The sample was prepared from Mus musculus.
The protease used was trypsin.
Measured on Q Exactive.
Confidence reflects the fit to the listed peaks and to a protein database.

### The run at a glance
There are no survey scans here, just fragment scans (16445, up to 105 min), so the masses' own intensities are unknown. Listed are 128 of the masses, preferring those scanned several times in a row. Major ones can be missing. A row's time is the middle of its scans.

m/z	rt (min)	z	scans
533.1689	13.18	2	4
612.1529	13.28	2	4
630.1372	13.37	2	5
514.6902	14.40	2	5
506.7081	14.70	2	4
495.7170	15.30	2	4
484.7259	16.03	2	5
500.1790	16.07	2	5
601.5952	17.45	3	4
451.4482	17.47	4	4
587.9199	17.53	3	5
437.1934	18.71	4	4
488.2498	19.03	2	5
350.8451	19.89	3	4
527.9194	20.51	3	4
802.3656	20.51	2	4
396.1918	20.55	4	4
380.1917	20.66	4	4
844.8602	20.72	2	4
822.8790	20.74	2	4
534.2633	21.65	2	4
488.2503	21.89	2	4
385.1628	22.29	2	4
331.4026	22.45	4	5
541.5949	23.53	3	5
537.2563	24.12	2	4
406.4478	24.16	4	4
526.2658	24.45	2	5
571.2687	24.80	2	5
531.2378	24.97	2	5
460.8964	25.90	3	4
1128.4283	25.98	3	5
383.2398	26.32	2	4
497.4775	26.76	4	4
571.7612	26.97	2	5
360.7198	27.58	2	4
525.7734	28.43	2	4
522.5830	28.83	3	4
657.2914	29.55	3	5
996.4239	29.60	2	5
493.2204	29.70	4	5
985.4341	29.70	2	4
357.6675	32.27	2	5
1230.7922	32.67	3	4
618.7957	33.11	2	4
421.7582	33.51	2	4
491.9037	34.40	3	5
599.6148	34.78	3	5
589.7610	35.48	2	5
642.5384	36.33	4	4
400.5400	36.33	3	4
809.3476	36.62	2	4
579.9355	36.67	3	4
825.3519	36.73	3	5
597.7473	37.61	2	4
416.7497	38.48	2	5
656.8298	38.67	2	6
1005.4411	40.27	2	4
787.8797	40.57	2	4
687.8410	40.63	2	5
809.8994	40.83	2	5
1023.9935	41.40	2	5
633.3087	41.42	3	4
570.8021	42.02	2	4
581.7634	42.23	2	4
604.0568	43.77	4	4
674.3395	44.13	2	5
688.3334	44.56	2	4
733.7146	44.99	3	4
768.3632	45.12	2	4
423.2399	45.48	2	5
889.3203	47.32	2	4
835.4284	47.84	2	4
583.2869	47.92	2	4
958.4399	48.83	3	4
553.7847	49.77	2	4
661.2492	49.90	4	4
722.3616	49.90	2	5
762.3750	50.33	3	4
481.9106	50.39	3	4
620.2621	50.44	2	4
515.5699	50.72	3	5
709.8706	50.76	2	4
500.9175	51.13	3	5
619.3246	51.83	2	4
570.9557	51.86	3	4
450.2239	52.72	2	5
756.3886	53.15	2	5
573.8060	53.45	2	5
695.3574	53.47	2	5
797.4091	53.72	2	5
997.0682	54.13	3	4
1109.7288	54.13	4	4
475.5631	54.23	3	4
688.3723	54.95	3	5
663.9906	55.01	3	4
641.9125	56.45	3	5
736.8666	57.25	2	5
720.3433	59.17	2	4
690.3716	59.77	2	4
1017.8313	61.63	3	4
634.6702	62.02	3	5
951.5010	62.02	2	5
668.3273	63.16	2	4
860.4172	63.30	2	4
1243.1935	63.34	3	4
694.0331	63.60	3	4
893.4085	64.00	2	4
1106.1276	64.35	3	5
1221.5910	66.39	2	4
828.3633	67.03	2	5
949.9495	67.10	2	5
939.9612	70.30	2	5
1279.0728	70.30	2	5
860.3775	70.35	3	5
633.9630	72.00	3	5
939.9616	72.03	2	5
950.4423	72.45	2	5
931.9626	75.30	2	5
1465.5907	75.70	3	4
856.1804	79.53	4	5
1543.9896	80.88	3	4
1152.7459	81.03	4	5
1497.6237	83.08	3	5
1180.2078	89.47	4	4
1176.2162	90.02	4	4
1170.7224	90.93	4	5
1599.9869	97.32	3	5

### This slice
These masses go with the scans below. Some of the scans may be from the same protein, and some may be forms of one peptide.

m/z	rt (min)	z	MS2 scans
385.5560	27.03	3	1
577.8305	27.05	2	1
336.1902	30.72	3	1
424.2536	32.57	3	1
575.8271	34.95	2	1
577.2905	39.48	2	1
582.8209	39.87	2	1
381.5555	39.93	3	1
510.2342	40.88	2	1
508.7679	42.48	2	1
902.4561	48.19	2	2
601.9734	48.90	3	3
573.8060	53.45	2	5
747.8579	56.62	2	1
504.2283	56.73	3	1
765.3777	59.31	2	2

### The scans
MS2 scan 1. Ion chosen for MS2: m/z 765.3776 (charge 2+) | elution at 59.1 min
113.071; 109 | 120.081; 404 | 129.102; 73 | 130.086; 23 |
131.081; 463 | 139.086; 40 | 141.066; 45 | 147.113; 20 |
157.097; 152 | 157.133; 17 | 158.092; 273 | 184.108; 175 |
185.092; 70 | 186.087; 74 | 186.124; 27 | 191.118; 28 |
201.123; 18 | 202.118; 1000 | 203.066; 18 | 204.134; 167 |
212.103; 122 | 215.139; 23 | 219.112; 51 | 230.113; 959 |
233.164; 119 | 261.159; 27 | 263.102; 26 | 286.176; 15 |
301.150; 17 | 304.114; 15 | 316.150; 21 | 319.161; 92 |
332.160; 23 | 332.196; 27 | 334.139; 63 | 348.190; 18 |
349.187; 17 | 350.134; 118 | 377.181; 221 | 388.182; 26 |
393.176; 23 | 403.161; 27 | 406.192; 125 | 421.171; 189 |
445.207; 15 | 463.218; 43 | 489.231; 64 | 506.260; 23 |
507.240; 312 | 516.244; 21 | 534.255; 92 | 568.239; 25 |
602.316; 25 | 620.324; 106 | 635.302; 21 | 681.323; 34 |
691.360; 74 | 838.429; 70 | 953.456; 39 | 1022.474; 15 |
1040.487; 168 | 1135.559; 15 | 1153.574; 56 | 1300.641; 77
Assignments:
a2	202.118
b2	230.113
a1	131.081
immonium F	120.081
y5	507.240
b3	377.181
int(SDFA)	421.171
y10	1040.487
y2	204.134
y4	406.192
b2-H2O	212.103
int(FI-CO)	233.164
int(SDF)	350.134
y6	620.324
y3	319.161
y12	1300.641
y7	691.360
y1-H2O	129.102
y8	838.429
y5-H2O	489.231
int(DFA)	334.139
y11	1153.574
int(AF)	219.112
int(FISD)	463.218
y9	953.456
int(AF-CO)	191.118
int(FI)	261.159
y2-H2O	186.124
int(AFI)	332.196
int(DF)	263.102
y4-H2O	388.182
y6-H2O	602.316
int(IT)	215.139
y1-NH3	130.086
int(ISD)	316.150
y1	147.113
int(SD)	203.066
int(IS)	201.123
int(FIS)	348.190
y3-H2O	301.150
a3	349.187
y11-H2O	1135.559
int(AIT)	286.176
y10-H2O	1022.474
int(TSD)	304.114
Candidate sequences:
1. (+57.02)-TAFISDFAITSDGK, 75%
From: Inter-alpha-trypsin inhibitor heavy chain H1 (Itih1, Q61702), if the peptide is right

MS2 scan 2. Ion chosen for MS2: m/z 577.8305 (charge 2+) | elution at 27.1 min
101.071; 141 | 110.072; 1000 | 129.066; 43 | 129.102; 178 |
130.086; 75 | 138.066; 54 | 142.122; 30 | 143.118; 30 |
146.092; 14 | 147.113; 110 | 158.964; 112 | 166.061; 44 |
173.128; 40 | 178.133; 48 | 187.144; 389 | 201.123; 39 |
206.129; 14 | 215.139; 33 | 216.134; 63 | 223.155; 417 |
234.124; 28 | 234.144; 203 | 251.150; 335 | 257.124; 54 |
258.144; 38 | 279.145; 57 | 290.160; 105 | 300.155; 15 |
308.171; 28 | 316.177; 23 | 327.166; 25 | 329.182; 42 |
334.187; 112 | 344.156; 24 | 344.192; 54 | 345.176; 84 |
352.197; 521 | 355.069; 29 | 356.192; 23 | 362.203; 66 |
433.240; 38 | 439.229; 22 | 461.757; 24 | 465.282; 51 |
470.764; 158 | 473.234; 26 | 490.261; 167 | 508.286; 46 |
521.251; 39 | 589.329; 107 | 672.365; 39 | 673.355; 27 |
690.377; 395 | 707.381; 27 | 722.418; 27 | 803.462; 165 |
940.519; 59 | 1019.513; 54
Assignments:
immonium H	110.072
b3	352.197
int(IH-CO)	223.155
y7	690.377
a2	187.144
int(IH)	251.150
y2	234.144
y1-H2O	129.102
y5	490.261
y8	803.462
y9++	470.764
immonium Q	101.071
b3-H2O	334.187
y1	147.113
y6	589.329
y3-NH3	345.176
y1-NH3	130.086
y3	362.203
y2-H2O	216.134
y9	940.519
y3-H2O	344.192
int(GAQ)	257.124
b4	465.282
int(GA)	129.066
int(TVGA)	329.182
int(TV-CO)	173.128
y7-H2O	672.365
int(TV)	201.123
int(TVG)	258.144
y4	433.240
b2	215.139
b7	722.418
y7-NH3	673.355
y5-NH3	473.234
y9-H2O++	461.757
int(GAQS)	344.156
int(VGAQ)	356.192
Candidate sequences:
1. TIHITVGAQSK, 99%
From: Inter-alpha-trypsin inhibitor heavy chain H1 (Itih1, Q61702)

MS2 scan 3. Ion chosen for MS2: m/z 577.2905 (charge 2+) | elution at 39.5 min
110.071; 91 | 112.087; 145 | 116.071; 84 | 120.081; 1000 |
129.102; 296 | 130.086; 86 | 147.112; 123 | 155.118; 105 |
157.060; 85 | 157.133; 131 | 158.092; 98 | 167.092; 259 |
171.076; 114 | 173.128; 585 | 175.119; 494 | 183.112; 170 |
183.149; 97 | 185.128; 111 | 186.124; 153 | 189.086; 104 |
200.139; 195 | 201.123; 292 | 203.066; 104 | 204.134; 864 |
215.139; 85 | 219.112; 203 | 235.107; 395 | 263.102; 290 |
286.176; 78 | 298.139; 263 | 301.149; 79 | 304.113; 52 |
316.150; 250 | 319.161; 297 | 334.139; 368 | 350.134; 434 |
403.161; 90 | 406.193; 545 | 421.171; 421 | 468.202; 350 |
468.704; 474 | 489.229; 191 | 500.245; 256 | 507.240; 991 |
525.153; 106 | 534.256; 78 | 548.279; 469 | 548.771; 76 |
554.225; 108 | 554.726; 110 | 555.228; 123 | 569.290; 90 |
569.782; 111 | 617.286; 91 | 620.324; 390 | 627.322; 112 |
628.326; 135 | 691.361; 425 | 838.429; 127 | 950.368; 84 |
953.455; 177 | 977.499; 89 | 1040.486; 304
Assignments:
immonium F	120.081
y5	507.240
y2	204.134
a2	173.128
y4	406.193
int(SDF)	350.134
y7	691.361
int(SDFA)	421.171
int(DF-CO)	235.107
y6	620.324
int(DFA)	334.139
y10	1040.486
y3	319.161
y1-H2O	129.102
b2	201.123
int(DF)	263.102
b3-H2O	298.139
b3	316.150
int(FA)	219.112
y5-H2O	489.229
y9	953.455
b2-H2O	183.112
y2-H2O	186.124
int(AI-CO)	157.133
y8	838.429
y1	147.112
int(TS-H2O)	171.076
int(AI)	185.128
int(TS)	189.086
int(SD)	203.066
y1-NH3	130.086
int(IT)	215.139
y3-H2O	301.149
b5	534.256
int(AIT)	286.176
int(TSD)	304.113
Candidate sequences:
1. ISDFAITSDGK, 99%
From: Inter-alpha-trypsin inhibitor heavy chain H1 (Itih1, Q61702)

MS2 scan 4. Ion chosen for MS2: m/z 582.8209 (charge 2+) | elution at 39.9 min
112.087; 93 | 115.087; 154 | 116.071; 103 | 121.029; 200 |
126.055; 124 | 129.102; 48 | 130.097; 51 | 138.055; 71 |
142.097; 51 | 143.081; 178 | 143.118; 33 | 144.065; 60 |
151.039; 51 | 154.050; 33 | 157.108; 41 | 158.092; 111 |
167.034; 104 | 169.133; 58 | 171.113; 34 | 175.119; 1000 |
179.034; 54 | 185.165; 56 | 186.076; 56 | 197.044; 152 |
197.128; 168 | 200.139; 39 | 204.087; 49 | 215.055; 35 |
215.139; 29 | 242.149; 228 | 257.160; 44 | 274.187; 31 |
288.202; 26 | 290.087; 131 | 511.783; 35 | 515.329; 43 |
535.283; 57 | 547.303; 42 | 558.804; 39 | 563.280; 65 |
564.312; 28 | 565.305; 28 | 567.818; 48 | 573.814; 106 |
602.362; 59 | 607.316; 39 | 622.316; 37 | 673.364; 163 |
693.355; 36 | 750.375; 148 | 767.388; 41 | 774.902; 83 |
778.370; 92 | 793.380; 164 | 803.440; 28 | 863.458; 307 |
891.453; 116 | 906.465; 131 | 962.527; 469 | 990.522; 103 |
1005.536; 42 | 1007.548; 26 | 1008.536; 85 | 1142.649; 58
Assignments:
y1	175.119
a11	962.527
a10	863.458
b3	242.149
b2	143.081
y8-NH3	793.380
a2	115.087
a9	750.375
y9-NH3	906.465
b10	891.453
y1-NH3	158.092
precursor-H2O++	573.814
b11	990.522
immonium R-NH3	112.087
b9	778.370
b6	563.280
y6	602.362
a6	535.283
y2-NH3	257.160
y5	515.329
y11++	547.303
y10-NH3	1005.536
y1-H2O	157.108
y10++	511.783
int(AV)	171.113
int(AV-CO)	143.118
y2	274.187
Candidate sequences:
1. AAVLGESAGLVR plus a sodium ion in place of a proton (+21.982 Da), site not determined, 90%
From: Inter-alpha-trypsin inhibitor heavy chain H1 (Itih1, Q61702)

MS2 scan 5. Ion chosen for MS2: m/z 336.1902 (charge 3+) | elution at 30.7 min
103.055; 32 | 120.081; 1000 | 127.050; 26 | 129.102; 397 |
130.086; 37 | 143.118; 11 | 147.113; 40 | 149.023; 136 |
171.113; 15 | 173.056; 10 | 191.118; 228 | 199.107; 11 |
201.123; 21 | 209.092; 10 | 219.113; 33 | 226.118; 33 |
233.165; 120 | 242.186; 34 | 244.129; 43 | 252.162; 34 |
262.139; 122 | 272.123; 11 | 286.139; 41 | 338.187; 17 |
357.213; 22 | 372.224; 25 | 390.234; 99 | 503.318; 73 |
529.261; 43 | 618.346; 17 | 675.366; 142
Assignments:
immonium F	120.081
y1-H2O	129.102
a2	191.118
y6	675.366
y2	262.139
y3	390.234
y4	503.318
y2-H2O	244.129
int(IGD)	286.139
y1	147.113
y1-NH3	130.086
int(IK)	242.186
y4++	252.162
b2	219.113
y3-H2O	372.224
int(DIK)	357.213
y5	618.346
y6++	338.187
int(IG)	171.113
int(IG-CO)	143.118
int(GD)	173.056
Candidate sequences:
1. AFIGDIKDK, 99%
From: Inter-alpha-trypsin inhibitor heavy chain H1 (Itih1, Q61702)

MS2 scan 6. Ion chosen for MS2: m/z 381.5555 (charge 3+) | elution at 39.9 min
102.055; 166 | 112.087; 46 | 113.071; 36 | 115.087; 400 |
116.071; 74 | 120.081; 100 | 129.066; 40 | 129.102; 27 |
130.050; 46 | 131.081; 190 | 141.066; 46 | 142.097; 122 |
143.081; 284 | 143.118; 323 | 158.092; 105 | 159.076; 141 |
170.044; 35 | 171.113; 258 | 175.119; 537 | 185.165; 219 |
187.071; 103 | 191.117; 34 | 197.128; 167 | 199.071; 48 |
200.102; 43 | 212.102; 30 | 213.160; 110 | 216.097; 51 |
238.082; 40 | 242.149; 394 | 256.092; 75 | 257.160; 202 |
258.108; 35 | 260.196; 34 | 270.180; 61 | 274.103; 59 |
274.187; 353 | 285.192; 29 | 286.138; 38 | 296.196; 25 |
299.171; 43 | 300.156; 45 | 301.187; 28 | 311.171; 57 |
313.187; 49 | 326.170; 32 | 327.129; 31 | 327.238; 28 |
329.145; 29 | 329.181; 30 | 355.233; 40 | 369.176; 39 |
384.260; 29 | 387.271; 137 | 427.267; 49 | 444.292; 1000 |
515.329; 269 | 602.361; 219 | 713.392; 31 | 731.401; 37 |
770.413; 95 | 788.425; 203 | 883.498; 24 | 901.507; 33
Against scan 4, this peptide measures about 21.98 Da lighter. Recurring here: that scan's b2, b3, y1, y2, y5 and y6.
Assignments:
y4	444.292
y1	175.119
a2	115.087
b3	242.149
y2	274.187
int(AV-CO)	143.118
b2	143.081
y5	515.329
int(AV)	171.113
int(VL-CO)	185.165
y6	602.361
y8	788.425
y2-NH3	257.160
int(SA-CO)	131.081
immonium E	102.055
int(SA)	159.076
y3	387.271
int(VL)	213.160
y1-NH3	158.092
int(GE)	187.071
y8-H2O	770.413
int(GES-H2O)	256.092
int(VLG)	270.180
int(GES)	274.103
int(SAG)	216.097
y4-NH3	427.267
int(SA-H2O)	141.066
immonium R-NH3	112.087
int(LGE)	300.156
b4	355.233
int(AG)	129.066
y7	731.401
y9	901.507
y7-H2O	713.392
int(SAGL)	329.181
a4	327.238
y9-H2O	883.498
Candidate sequences:
1. AAVLGESAGLVR, 99%
From: Inter-alpha-trypsin inhibitor heavy chain H1 (Itih1, Q61702)

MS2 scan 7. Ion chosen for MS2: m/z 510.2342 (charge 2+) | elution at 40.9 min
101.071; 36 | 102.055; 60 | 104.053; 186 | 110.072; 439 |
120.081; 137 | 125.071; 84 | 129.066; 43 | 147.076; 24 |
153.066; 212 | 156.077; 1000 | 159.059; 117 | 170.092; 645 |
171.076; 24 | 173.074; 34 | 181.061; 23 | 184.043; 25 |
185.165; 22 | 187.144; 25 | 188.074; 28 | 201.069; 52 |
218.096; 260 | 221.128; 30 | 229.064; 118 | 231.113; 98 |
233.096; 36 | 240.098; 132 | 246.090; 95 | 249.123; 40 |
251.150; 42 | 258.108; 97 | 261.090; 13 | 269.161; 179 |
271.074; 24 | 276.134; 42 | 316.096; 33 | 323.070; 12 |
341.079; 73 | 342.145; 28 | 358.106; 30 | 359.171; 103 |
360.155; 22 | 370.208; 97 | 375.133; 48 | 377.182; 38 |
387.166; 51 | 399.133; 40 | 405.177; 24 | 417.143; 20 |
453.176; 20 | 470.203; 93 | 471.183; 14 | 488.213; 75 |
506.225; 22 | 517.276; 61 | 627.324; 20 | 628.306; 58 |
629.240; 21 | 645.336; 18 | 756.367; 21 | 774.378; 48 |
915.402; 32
Assignments:
y1	156.077
immonium H	110.072
a2	218.096
immonium M	104.053
y2	269.161
immonium F	120.081
int(EQ-H2O)	240.098
b2-NH3	229.064
int(QFT-H2O)	359.171
int(FT-H2O)	231.113
int(EQ)	258.108
y3	370.208
b2	246.090
y4	517.276
immonium E	102.055
y5-NH3	628.306
int(EQF-H2O)	387.166
y6	774.378
b3	375.133
int(QF)	276.134
y2-H2O	251.150
int(FT)	249.123
int(QFT)	377.182
int(ME-CO)	233.096
immonium Q	101.071
b3-NH3	358.106
int(FT-CO)	221.128
int(EQF)	405.177
int(EQFT)	506.225
y6-H2O	756.367
y5-H2O	627.324
y5	645.336
int(ME)	261.090
Candidate sequences:
1. NMEQFTIH, 99%
From: Inter-alpha-trypsin inhibitor heavy chain H1 (Itih1, Q61702)

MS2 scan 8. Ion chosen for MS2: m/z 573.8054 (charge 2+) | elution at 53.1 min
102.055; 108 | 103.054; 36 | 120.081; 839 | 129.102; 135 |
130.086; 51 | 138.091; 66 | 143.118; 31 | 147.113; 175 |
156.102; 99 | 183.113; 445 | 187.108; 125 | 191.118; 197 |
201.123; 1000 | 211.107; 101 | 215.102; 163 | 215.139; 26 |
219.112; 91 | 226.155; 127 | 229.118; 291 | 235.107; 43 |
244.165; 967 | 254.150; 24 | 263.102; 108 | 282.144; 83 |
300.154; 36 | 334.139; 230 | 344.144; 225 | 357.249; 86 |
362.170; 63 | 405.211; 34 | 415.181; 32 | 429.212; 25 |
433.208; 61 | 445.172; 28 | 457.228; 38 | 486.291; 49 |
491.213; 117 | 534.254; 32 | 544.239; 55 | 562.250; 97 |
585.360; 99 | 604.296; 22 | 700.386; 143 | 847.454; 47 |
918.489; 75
Assignments:
a2	201.123
y2	244.165
immonium F	120.081
b2	229.118
int(AFD)	334.139
int(DVE)	344.144
int(AF-CO)	191.118
y1	147.113
int(DV)	215.102
y6	700.386
y1-H2O	129.102
y2-H2O	226.155
int(DV-CO)	187.108
int(FDVE)	491.213
int(FD)	263.102
a1	102.055
b2-H2O	211.107
y5	585.360
b5	562.250
int(AF)	219.112
y3	357.249
b3-H2O	282.144
y8	918.489
int(FDV)	362.170
int(VAFD)	433.208
b5-H2O	544.239
y1-NH3	130.086
y4	486.291
y7	847.454
int(FD-CO)	235.107
int(DVEI)	457.228
b3	300.154
a5	534.254
b4-H2O	429.212
Candidate sequences:
1. EVAFDVEIPK, 99%
From: Inter-alpha-trypsin inhibitor heavy chain H1 (Itih1, Q61702)

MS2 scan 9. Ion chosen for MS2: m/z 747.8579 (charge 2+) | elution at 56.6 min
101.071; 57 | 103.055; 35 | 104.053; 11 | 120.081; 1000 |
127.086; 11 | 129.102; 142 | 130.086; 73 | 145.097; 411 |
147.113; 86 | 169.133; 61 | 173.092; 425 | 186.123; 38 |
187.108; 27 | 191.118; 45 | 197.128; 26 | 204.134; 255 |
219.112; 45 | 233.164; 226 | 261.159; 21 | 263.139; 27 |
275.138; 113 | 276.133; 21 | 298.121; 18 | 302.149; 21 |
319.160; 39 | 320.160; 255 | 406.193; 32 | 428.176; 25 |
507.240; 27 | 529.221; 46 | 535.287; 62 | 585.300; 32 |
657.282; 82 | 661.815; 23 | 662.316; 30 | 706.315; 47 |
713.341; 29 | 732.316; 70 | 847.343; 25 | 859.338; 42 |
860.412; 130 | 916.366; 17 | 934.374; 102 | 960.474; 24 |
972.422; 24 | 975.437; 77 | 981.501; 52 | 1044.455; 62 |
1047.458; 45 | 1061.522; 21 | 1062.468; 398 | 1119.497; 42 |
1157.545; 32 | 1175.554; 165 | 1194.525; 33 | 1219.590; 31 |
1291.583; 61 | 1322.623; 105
Assignments:
immonium F	120.081
b2	173.092
a2	145.097
y10	1062.468
y2	204.134
b3	320.160
int(FI-CO)	233.164
y11	1175.554
y1-H2O	129.102
y8	860.412
y12	1322.623
y1	147.113
y9	975.437
y1-NH3	130.086
y10-H2O	1044.455
b12	1291.583
y5	529.221
int(AF-CO)	191.118
int(AF)	219.112
y2-H2O	186.123
y11-H2O	1157.545
y12++ iso1	662.316
y7	713.341
y2-NH3	187.108
y4	428.176
y12++	661.815
int(FI)	261.159
b3-H2O	302.149
Candidate sequences:
1. TAFISDFAITSDGK, carrying a sodium ion in place of a proton (+21.982 Da) at an undetermined site, 90%
From: Inter-alpha-trypsin inhibitor heavy chain H1 (Itih1, Q61702)

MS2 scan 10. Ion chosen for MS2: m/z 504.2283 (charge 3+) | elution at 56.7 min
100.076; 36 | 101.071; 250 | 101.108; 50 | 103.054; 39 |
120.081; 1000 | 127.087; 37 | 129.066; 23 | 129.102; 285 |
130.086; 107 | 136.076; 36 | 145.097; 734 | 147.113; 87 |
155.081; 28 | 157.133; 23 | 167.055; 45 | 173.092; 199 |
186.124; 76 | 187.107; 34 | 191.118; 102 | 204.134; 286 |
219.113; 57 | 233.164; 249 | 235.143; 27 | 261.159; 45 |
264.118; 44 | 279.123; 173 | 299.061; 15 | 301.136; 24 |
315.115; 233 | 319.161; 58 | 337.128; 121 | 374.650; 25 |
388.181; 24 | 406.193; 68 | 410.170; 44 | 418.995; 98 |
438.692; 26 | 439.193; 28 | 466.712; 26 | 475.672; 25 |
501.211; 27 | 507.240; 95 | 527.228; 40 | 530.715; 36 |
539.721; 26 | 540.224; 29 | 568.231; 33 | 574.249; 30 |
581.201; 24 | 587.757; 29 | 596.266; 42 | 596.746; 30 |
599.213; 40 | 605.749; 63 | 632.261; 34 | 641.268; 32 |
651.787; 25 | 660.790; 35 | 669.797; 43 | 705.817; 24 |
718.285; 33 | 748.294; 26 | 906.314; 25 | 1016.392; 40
Compared with scan 9, the neutral mass is about 15.96 Da heavier. Shared peaks include scan 9's b2, y1 and y2. Shifted by that mass, divided by the ion's charge: scan 9's y12++ to 669.797.
Assignments:
immonium F	120.081
a2	145.097
y2	204.134
y1-H2O	129.102
int(FI-CO)	233.164
b2	173.092
y1-NH3	130.086
int(AF-CO)	191.118
y5	507.240
y1	147.113
y2-H2O	186.124
y4	406.193
y3	319.161
int(AF)	219.113
immonium K	101.108
int(FI)	261.159
y12++	669.797
y11++	596.266
y10-H2O++	530.715
y12-H2O++	660.790
y2-NH3	187.107
y10++ iso1	540.224
b2-H2O	155.081
y10++	539.721
y4-H2O	388.181
Candidate sequences:
1. TAFISDFAITSDGK and a calcium ion in place of two protons (+37.947 Da), position not fixed by the fragments, 90%
From: Inter-alpha-trypsin inhibitor heavy chain H1 (Itih1, Q61702)

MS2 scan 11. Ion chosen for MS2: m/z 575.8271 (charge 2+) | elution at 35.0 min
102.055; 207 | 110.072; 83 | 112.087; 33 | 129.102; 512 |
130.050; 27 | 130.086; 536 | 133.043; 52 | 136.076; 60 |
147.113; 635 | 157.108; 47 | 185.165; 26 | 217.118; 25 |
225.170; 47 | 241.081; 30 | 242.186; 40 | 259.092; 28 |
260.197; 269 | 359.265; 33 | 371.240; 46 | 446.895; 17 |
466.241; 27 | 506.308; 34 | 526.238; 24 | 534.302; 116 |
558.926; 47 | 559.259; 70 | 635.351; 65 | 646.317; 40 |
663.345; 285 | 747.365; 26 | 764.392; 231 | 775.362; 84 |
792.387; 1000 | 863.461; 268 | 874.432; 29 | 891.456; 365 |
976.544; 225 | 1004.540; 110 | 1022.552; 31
Assignments:
b6	792.387
y1	147.113
y1-NH3	130.086
y1-H2O	129.102
b7	891.456
b5	663.345
y2	260.197
a7	863.461
a6	764.392
a8	976.544
immonium E	102.055
b4	534.302
b8	1004.540
b6-NH3	775.362
a5	635.351
immonium Y	136.076
b3	371.240
y2-H2O	242.186
b5-NH3	646.317
a4	506.308
immonium R-NH3	112.087
y3	359.265
int(EE-H2O)	241.081
b7-NH3	874.432
int(EE)	259.092
Candidate sequences:
1. RLTYEEVLK, 99%
From: Inter-alpha-trypsin inhibitor heavy chain H1 (Itih1, Q61702)

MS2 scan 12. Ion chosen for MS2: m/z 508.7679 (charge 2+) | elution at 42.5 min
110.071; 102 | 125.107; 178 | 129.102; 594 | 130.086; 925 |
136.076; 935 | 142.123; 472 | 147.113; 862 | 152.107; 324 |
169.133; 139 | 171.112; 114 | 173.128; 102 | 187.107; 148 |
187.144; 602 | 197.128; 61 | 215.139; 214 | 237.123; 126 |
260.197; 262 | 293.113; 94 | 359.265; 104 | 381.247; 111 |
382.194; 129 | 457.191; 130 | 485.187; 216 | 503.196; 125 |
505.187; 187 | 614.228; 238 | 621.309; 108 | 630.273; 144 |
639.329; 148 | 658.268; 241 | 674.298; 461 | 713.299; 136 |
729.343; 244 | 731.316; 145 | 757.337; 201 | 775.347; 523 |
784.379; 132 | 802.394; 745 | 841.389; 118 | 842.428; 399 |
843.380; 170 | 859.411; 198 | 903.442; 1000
Against scan 11, the neutral mass is about 134.12 Da lighter. Recurring here: scan 11's y1, y2 and y3. Shifted by that mass: scan 11's b6 to 658.268 (b5 here), b7 to 757.337 (b6 here).
Assignments:
y7	903.442
immonium Y	136.076
y1-NH3	130.086
y1	147.113
y6	802.394
a2	187.144
y1-H2O	129.102
y2	260.197
a6	729.343
b5	658.268
b2	215.139
b6	757.337
y5	639.329
a5	630.273
y6-H2O	784.379
y3	359.265
b2-H2O	197.128
Candidate sequences:
1. LTYEEVLK with a sodium ion in place of a proton (+21.982 Da); the site is not settled, 90%
From: Inter-alpha-trypsin inhibitor heavy chain H1 (Itih1, Q61702)

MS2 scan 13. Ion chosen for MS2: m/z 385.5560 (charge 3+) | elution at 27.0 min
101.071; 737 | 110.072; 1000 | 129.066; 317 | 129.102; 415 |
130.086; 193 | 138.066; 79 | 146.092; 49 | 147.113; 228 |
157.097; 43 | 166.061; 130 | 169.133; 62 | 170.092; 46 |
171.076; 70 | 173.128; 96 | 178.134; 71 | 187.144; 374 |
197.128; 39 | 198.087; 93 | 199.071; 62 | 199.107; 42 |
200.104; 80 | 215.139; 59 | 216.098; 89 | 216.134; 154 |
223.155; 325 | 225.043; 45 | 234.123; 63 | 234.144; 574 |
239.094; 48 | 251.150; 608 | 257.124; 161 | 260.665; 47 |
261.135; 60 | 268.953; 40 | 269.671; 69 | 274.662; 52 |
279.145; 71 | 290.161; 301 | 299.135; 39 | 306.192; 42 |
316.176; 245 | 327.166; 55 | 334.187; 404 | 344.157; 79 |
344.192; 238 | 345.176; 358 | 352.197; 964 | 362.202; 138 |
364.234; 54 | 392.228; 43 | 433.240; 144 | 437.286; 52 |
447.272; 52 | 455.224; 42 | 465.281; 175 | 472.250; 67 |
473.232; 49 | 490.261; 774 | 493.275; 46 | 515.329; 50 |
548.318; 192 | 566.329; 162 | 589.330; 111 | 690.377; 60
Same neutral mass as scan 2, at another charge and at about the same time. Shared peaks include that scan's b4, y1, y2, y3, y4, y5, y6 and y7.
Assignments:
immonium H	110.072
b3	352.197
y5	490.261
immonium Q	101.071
int(IH)	251.150
y2	234.144
y1-H2O	129.102
b3-H2O	334.187
a2	187.144
y3-NH3	345.176
int(IH-CO)	223.155
int(GA)	129.066
y3-H2O	344.192
y1	147.113
y1-NH3	130.086
b5-H2O	548.318
b4	465.281
b5	566.329
int(GAQ)	257.124
y2-H2O	216.134
y4	433.240
y3	362.202
y6	589.330
int(QS-H2O)	198.087
int(QS)	216.098
int(AQ)	200.104
int(GAQS)	344.157
y5-H2O	472.250
y7	690.377
b2	215.139
int(IHI)	364.234
b4-H2O	447.272
a4	437.286
b5-H2O++	274.662
y5-NH3	473.232
int(VG)	157.097
b2-H2O	197.128
Candidate sequences:
1. TIHITVGAQSK, 99%
From: Inter-alpha-trypsin inhibitor heavy chain H1 (Itih1, Q61702)

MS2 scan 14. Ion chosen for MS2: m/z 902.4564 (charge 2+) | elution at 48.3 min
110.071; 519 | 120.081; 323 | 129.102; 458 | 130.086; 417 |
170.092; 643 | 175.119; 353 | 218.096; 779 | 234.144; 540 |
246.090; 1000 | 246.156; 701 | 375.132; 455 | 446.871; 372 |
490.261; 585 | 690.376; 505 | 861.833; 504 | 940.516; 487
Relative to scan 2, this peptide measures about 649.25 Da heavier. Shared peaks include scan 2's y2, y5, y7 and y9.
Assignments:
b2	246.090
a2	218.096
y5	490.261
y2	234.144
immonium H	110.071
y7	690.376
y9	940.516
y1-H2O	129.102
b3	375.132
y1-NH3	130.086
immonium F	120.081
Candidate sequences:
1. NMEQFTIHITVGAQSK, 90%
From: Inter-alpha-trypsin inhibitor heavy chain H1 (Itih1, Q61702)

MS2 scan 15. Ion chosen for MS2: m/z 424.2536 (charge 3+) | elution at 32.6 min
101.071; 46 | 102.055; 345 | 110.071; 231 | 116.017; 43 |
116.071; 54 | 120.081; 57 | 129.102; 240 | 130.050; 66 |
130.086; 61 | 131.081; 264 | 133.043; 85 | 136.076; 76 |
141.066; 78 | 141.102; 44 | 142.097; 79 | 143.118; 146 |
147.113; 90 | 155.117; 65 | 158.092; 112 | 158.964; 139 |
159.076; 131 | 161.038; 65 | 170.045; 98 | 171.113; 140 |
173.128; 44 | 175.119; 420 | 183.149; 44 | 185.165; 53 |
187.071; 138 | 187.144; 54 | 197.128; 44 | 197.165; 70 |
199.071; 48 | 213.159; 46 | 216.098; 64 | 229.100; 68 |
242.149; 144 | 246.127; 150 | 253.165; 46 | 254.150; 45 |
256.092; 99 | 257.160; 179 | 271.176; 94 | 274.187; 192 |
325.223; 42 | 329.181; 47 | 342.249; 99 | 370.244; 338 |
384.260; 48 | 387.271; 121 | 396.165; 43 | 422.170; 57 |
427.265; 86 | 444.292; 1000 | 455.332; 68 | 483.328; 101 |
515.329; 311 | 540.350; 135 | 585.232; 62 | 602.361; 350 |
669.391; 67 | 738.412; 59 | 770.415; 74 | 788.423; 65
Relative to scan 6, this peptide measures about 128.09 Da heavier. Shared peaks include that scan's y1, y2, y3, y4, y5, y6 and y8. Shifted by that mass: that scan's b2 to 271.176 (b3 here), b3 to 370.244 (b4 here), b4 to 483.328 (b5 here).
Assignments:
y4	444.292
y1	175.119
y6	602.361
immonium E	102.055
b4	370.244
y5	515.329
int(SA-CO)	131.081
y2	274.187
y2-NH3	257.160
int(AV-CO)	143.118
int(AAV)	242.149
int(AV)	171.113
int(GE)	187.071
b6	540.350
int(SA)	159.076
y3	387.271
y1-NH3	158.092
b5	483.328
a4	342.249
b3	271.176
y4-NH3	427.265
int(SA-H2O)	141.066
y8-H2O	770.415
a5	455.332
b7	669.391
y8	788.423
int(SAG)	216.098
b8-H2O	738.412
int(VL-CO)	185.165
int(SAGL)	329.181
int(VL)	213.159
b3-H2O	253.165
b3-NH3	254.150
Candidate sequences:
1. KAAVLGESAGLVR, 99%
From: Inter-alpha-trypsin inhibitor heavy chain H1 (Itih1, Q61702)

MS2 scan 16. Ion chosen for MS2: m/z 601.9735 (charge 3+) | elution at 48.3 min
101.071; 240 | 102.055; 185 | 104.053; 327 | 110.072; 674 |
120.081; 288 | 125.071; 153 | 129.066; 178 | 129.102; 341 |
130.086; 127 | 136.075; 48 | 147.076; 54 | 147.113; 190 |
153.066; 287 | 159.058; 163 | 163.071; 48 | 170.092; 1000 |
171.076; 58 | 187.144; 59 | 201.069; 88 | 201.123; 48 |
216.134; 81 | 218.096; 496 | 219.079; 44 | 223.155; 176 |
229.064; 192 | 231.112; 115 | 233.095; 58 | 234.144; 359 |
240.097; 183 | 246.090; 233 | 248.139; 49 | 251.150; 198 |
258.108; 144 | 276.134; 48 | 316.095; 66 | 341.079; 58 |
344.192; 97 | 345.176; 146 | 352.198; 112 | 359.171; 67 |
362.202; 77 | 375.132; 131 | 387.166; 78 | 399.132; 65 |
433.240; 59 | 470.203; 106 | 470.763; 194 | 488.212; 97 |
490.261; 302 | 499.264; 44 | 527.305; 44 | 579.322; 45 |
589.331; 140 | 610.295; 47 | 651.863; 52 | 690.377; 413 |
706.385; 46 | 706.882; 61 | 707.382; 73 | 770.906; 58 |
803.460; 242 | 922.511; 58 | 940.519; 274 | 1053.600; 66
The same neutral mass as scan 14, at another charge and at about the same time. The peaks in common include that scan's b2, b3, y2, y5, y7 and y9.
Assignments:
immonium H	110.072
a2	218.096
y7	690.377
y2	234.144
y1-H2O	129.102
immonium M	104.053
y5	490.261
immonium F	120.081
y9	940.519
y8	803.460
immonium Q	101.071
b2	246.090
int(IH)	251.150
y9++	470.763
b2-NH3	229.064
y1	147.113
immonium E	102.055
int(EQ-H2O)	240.097
int(GA)	129.066
int(IH-CO)	223.155
y3-NH3	345.176
int(EQ)	258.108
y6	589.331
b3	375.132
y1-NH3	130.086
int(TIH)	352.198
y3-H2O	344.192
y2-H2O	216.134
y3	362.202
y13-NH3++ iso1	707.382
y10	1053.600
y13-NH3++	706.882
y4	433.240
y9-H2O	922.511
y14-H2O++	770.906
int(QF-CO)	248.139
int(QF)	276.134
int(TV)	201.123
y13-H2O++	706.385
int(FTIH)	499.264
y10++	527.305
Candidate sequences:
1. NMEQFTIHITVGAQSK, 99%
From: Inter-alpha-trypsin inhibitor heavy chain H1 (Itih1, Q61702)

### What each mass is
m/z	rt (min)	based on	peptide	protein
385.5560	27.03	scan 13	TIHITVGAQSK	Itih1
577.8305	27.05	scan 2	TIHITVGAQSK	Itih1
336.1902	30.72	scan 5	AFIGDIKDK	Itih1
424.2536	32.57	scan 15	KAAVLGESAGLVR	Itih1
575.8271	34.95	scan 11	RLTYEEVLK	Itih1
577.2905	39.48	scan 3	ISDFAITSDGK	Itih1
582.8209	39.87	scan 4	AAVLGESAGLVR with a sodium ion in place of a proton (+21.982 Da) (unlocalised)	Itih1
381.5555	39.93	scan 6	AAVLGESAGLVR	Itih1
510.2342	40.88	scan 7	NMEQFTIH	Itih1
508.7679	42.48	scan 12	LTYEEVLK with a sodium ion in place of a proton (+21.982 Da) (unlocalised)	Itih1
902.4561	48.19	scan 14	NMEQFTIHITVGAQSK	Itih1
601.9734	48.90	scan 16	NMEQFTIHITVGAQSK	Itih1
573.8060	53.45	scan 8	EVAFDVEIPK	Itih1
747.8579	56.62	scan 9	TAFISDFAITSDGK and a sodium ion in place of a proton (+21.982 Da), position not fixed by the fragments	Itih1
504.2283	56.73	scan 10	TAFISDFAITSDGK, carrying a calcium ion in place of two protons (+37.947 Da) at an undetermined site	Itih1
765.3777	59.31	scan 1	(+57.02)-TAFISDFAITSDGK (uncertain)	Itih1, if the peptide is right

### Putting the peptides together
- Scans 2, 3, 4, 5, 6, 7, 8, 9, 10, 11, 12, 13, 14, 15 and 16: 11 peptides of Inter-alpha-trypsin inhibitor heavy chain H1 (Itih1, Q61702). These scans cover residues 81-113, 122-134, 139-154 and 158-166 of its 907 residues. Scan 1 may belong here too.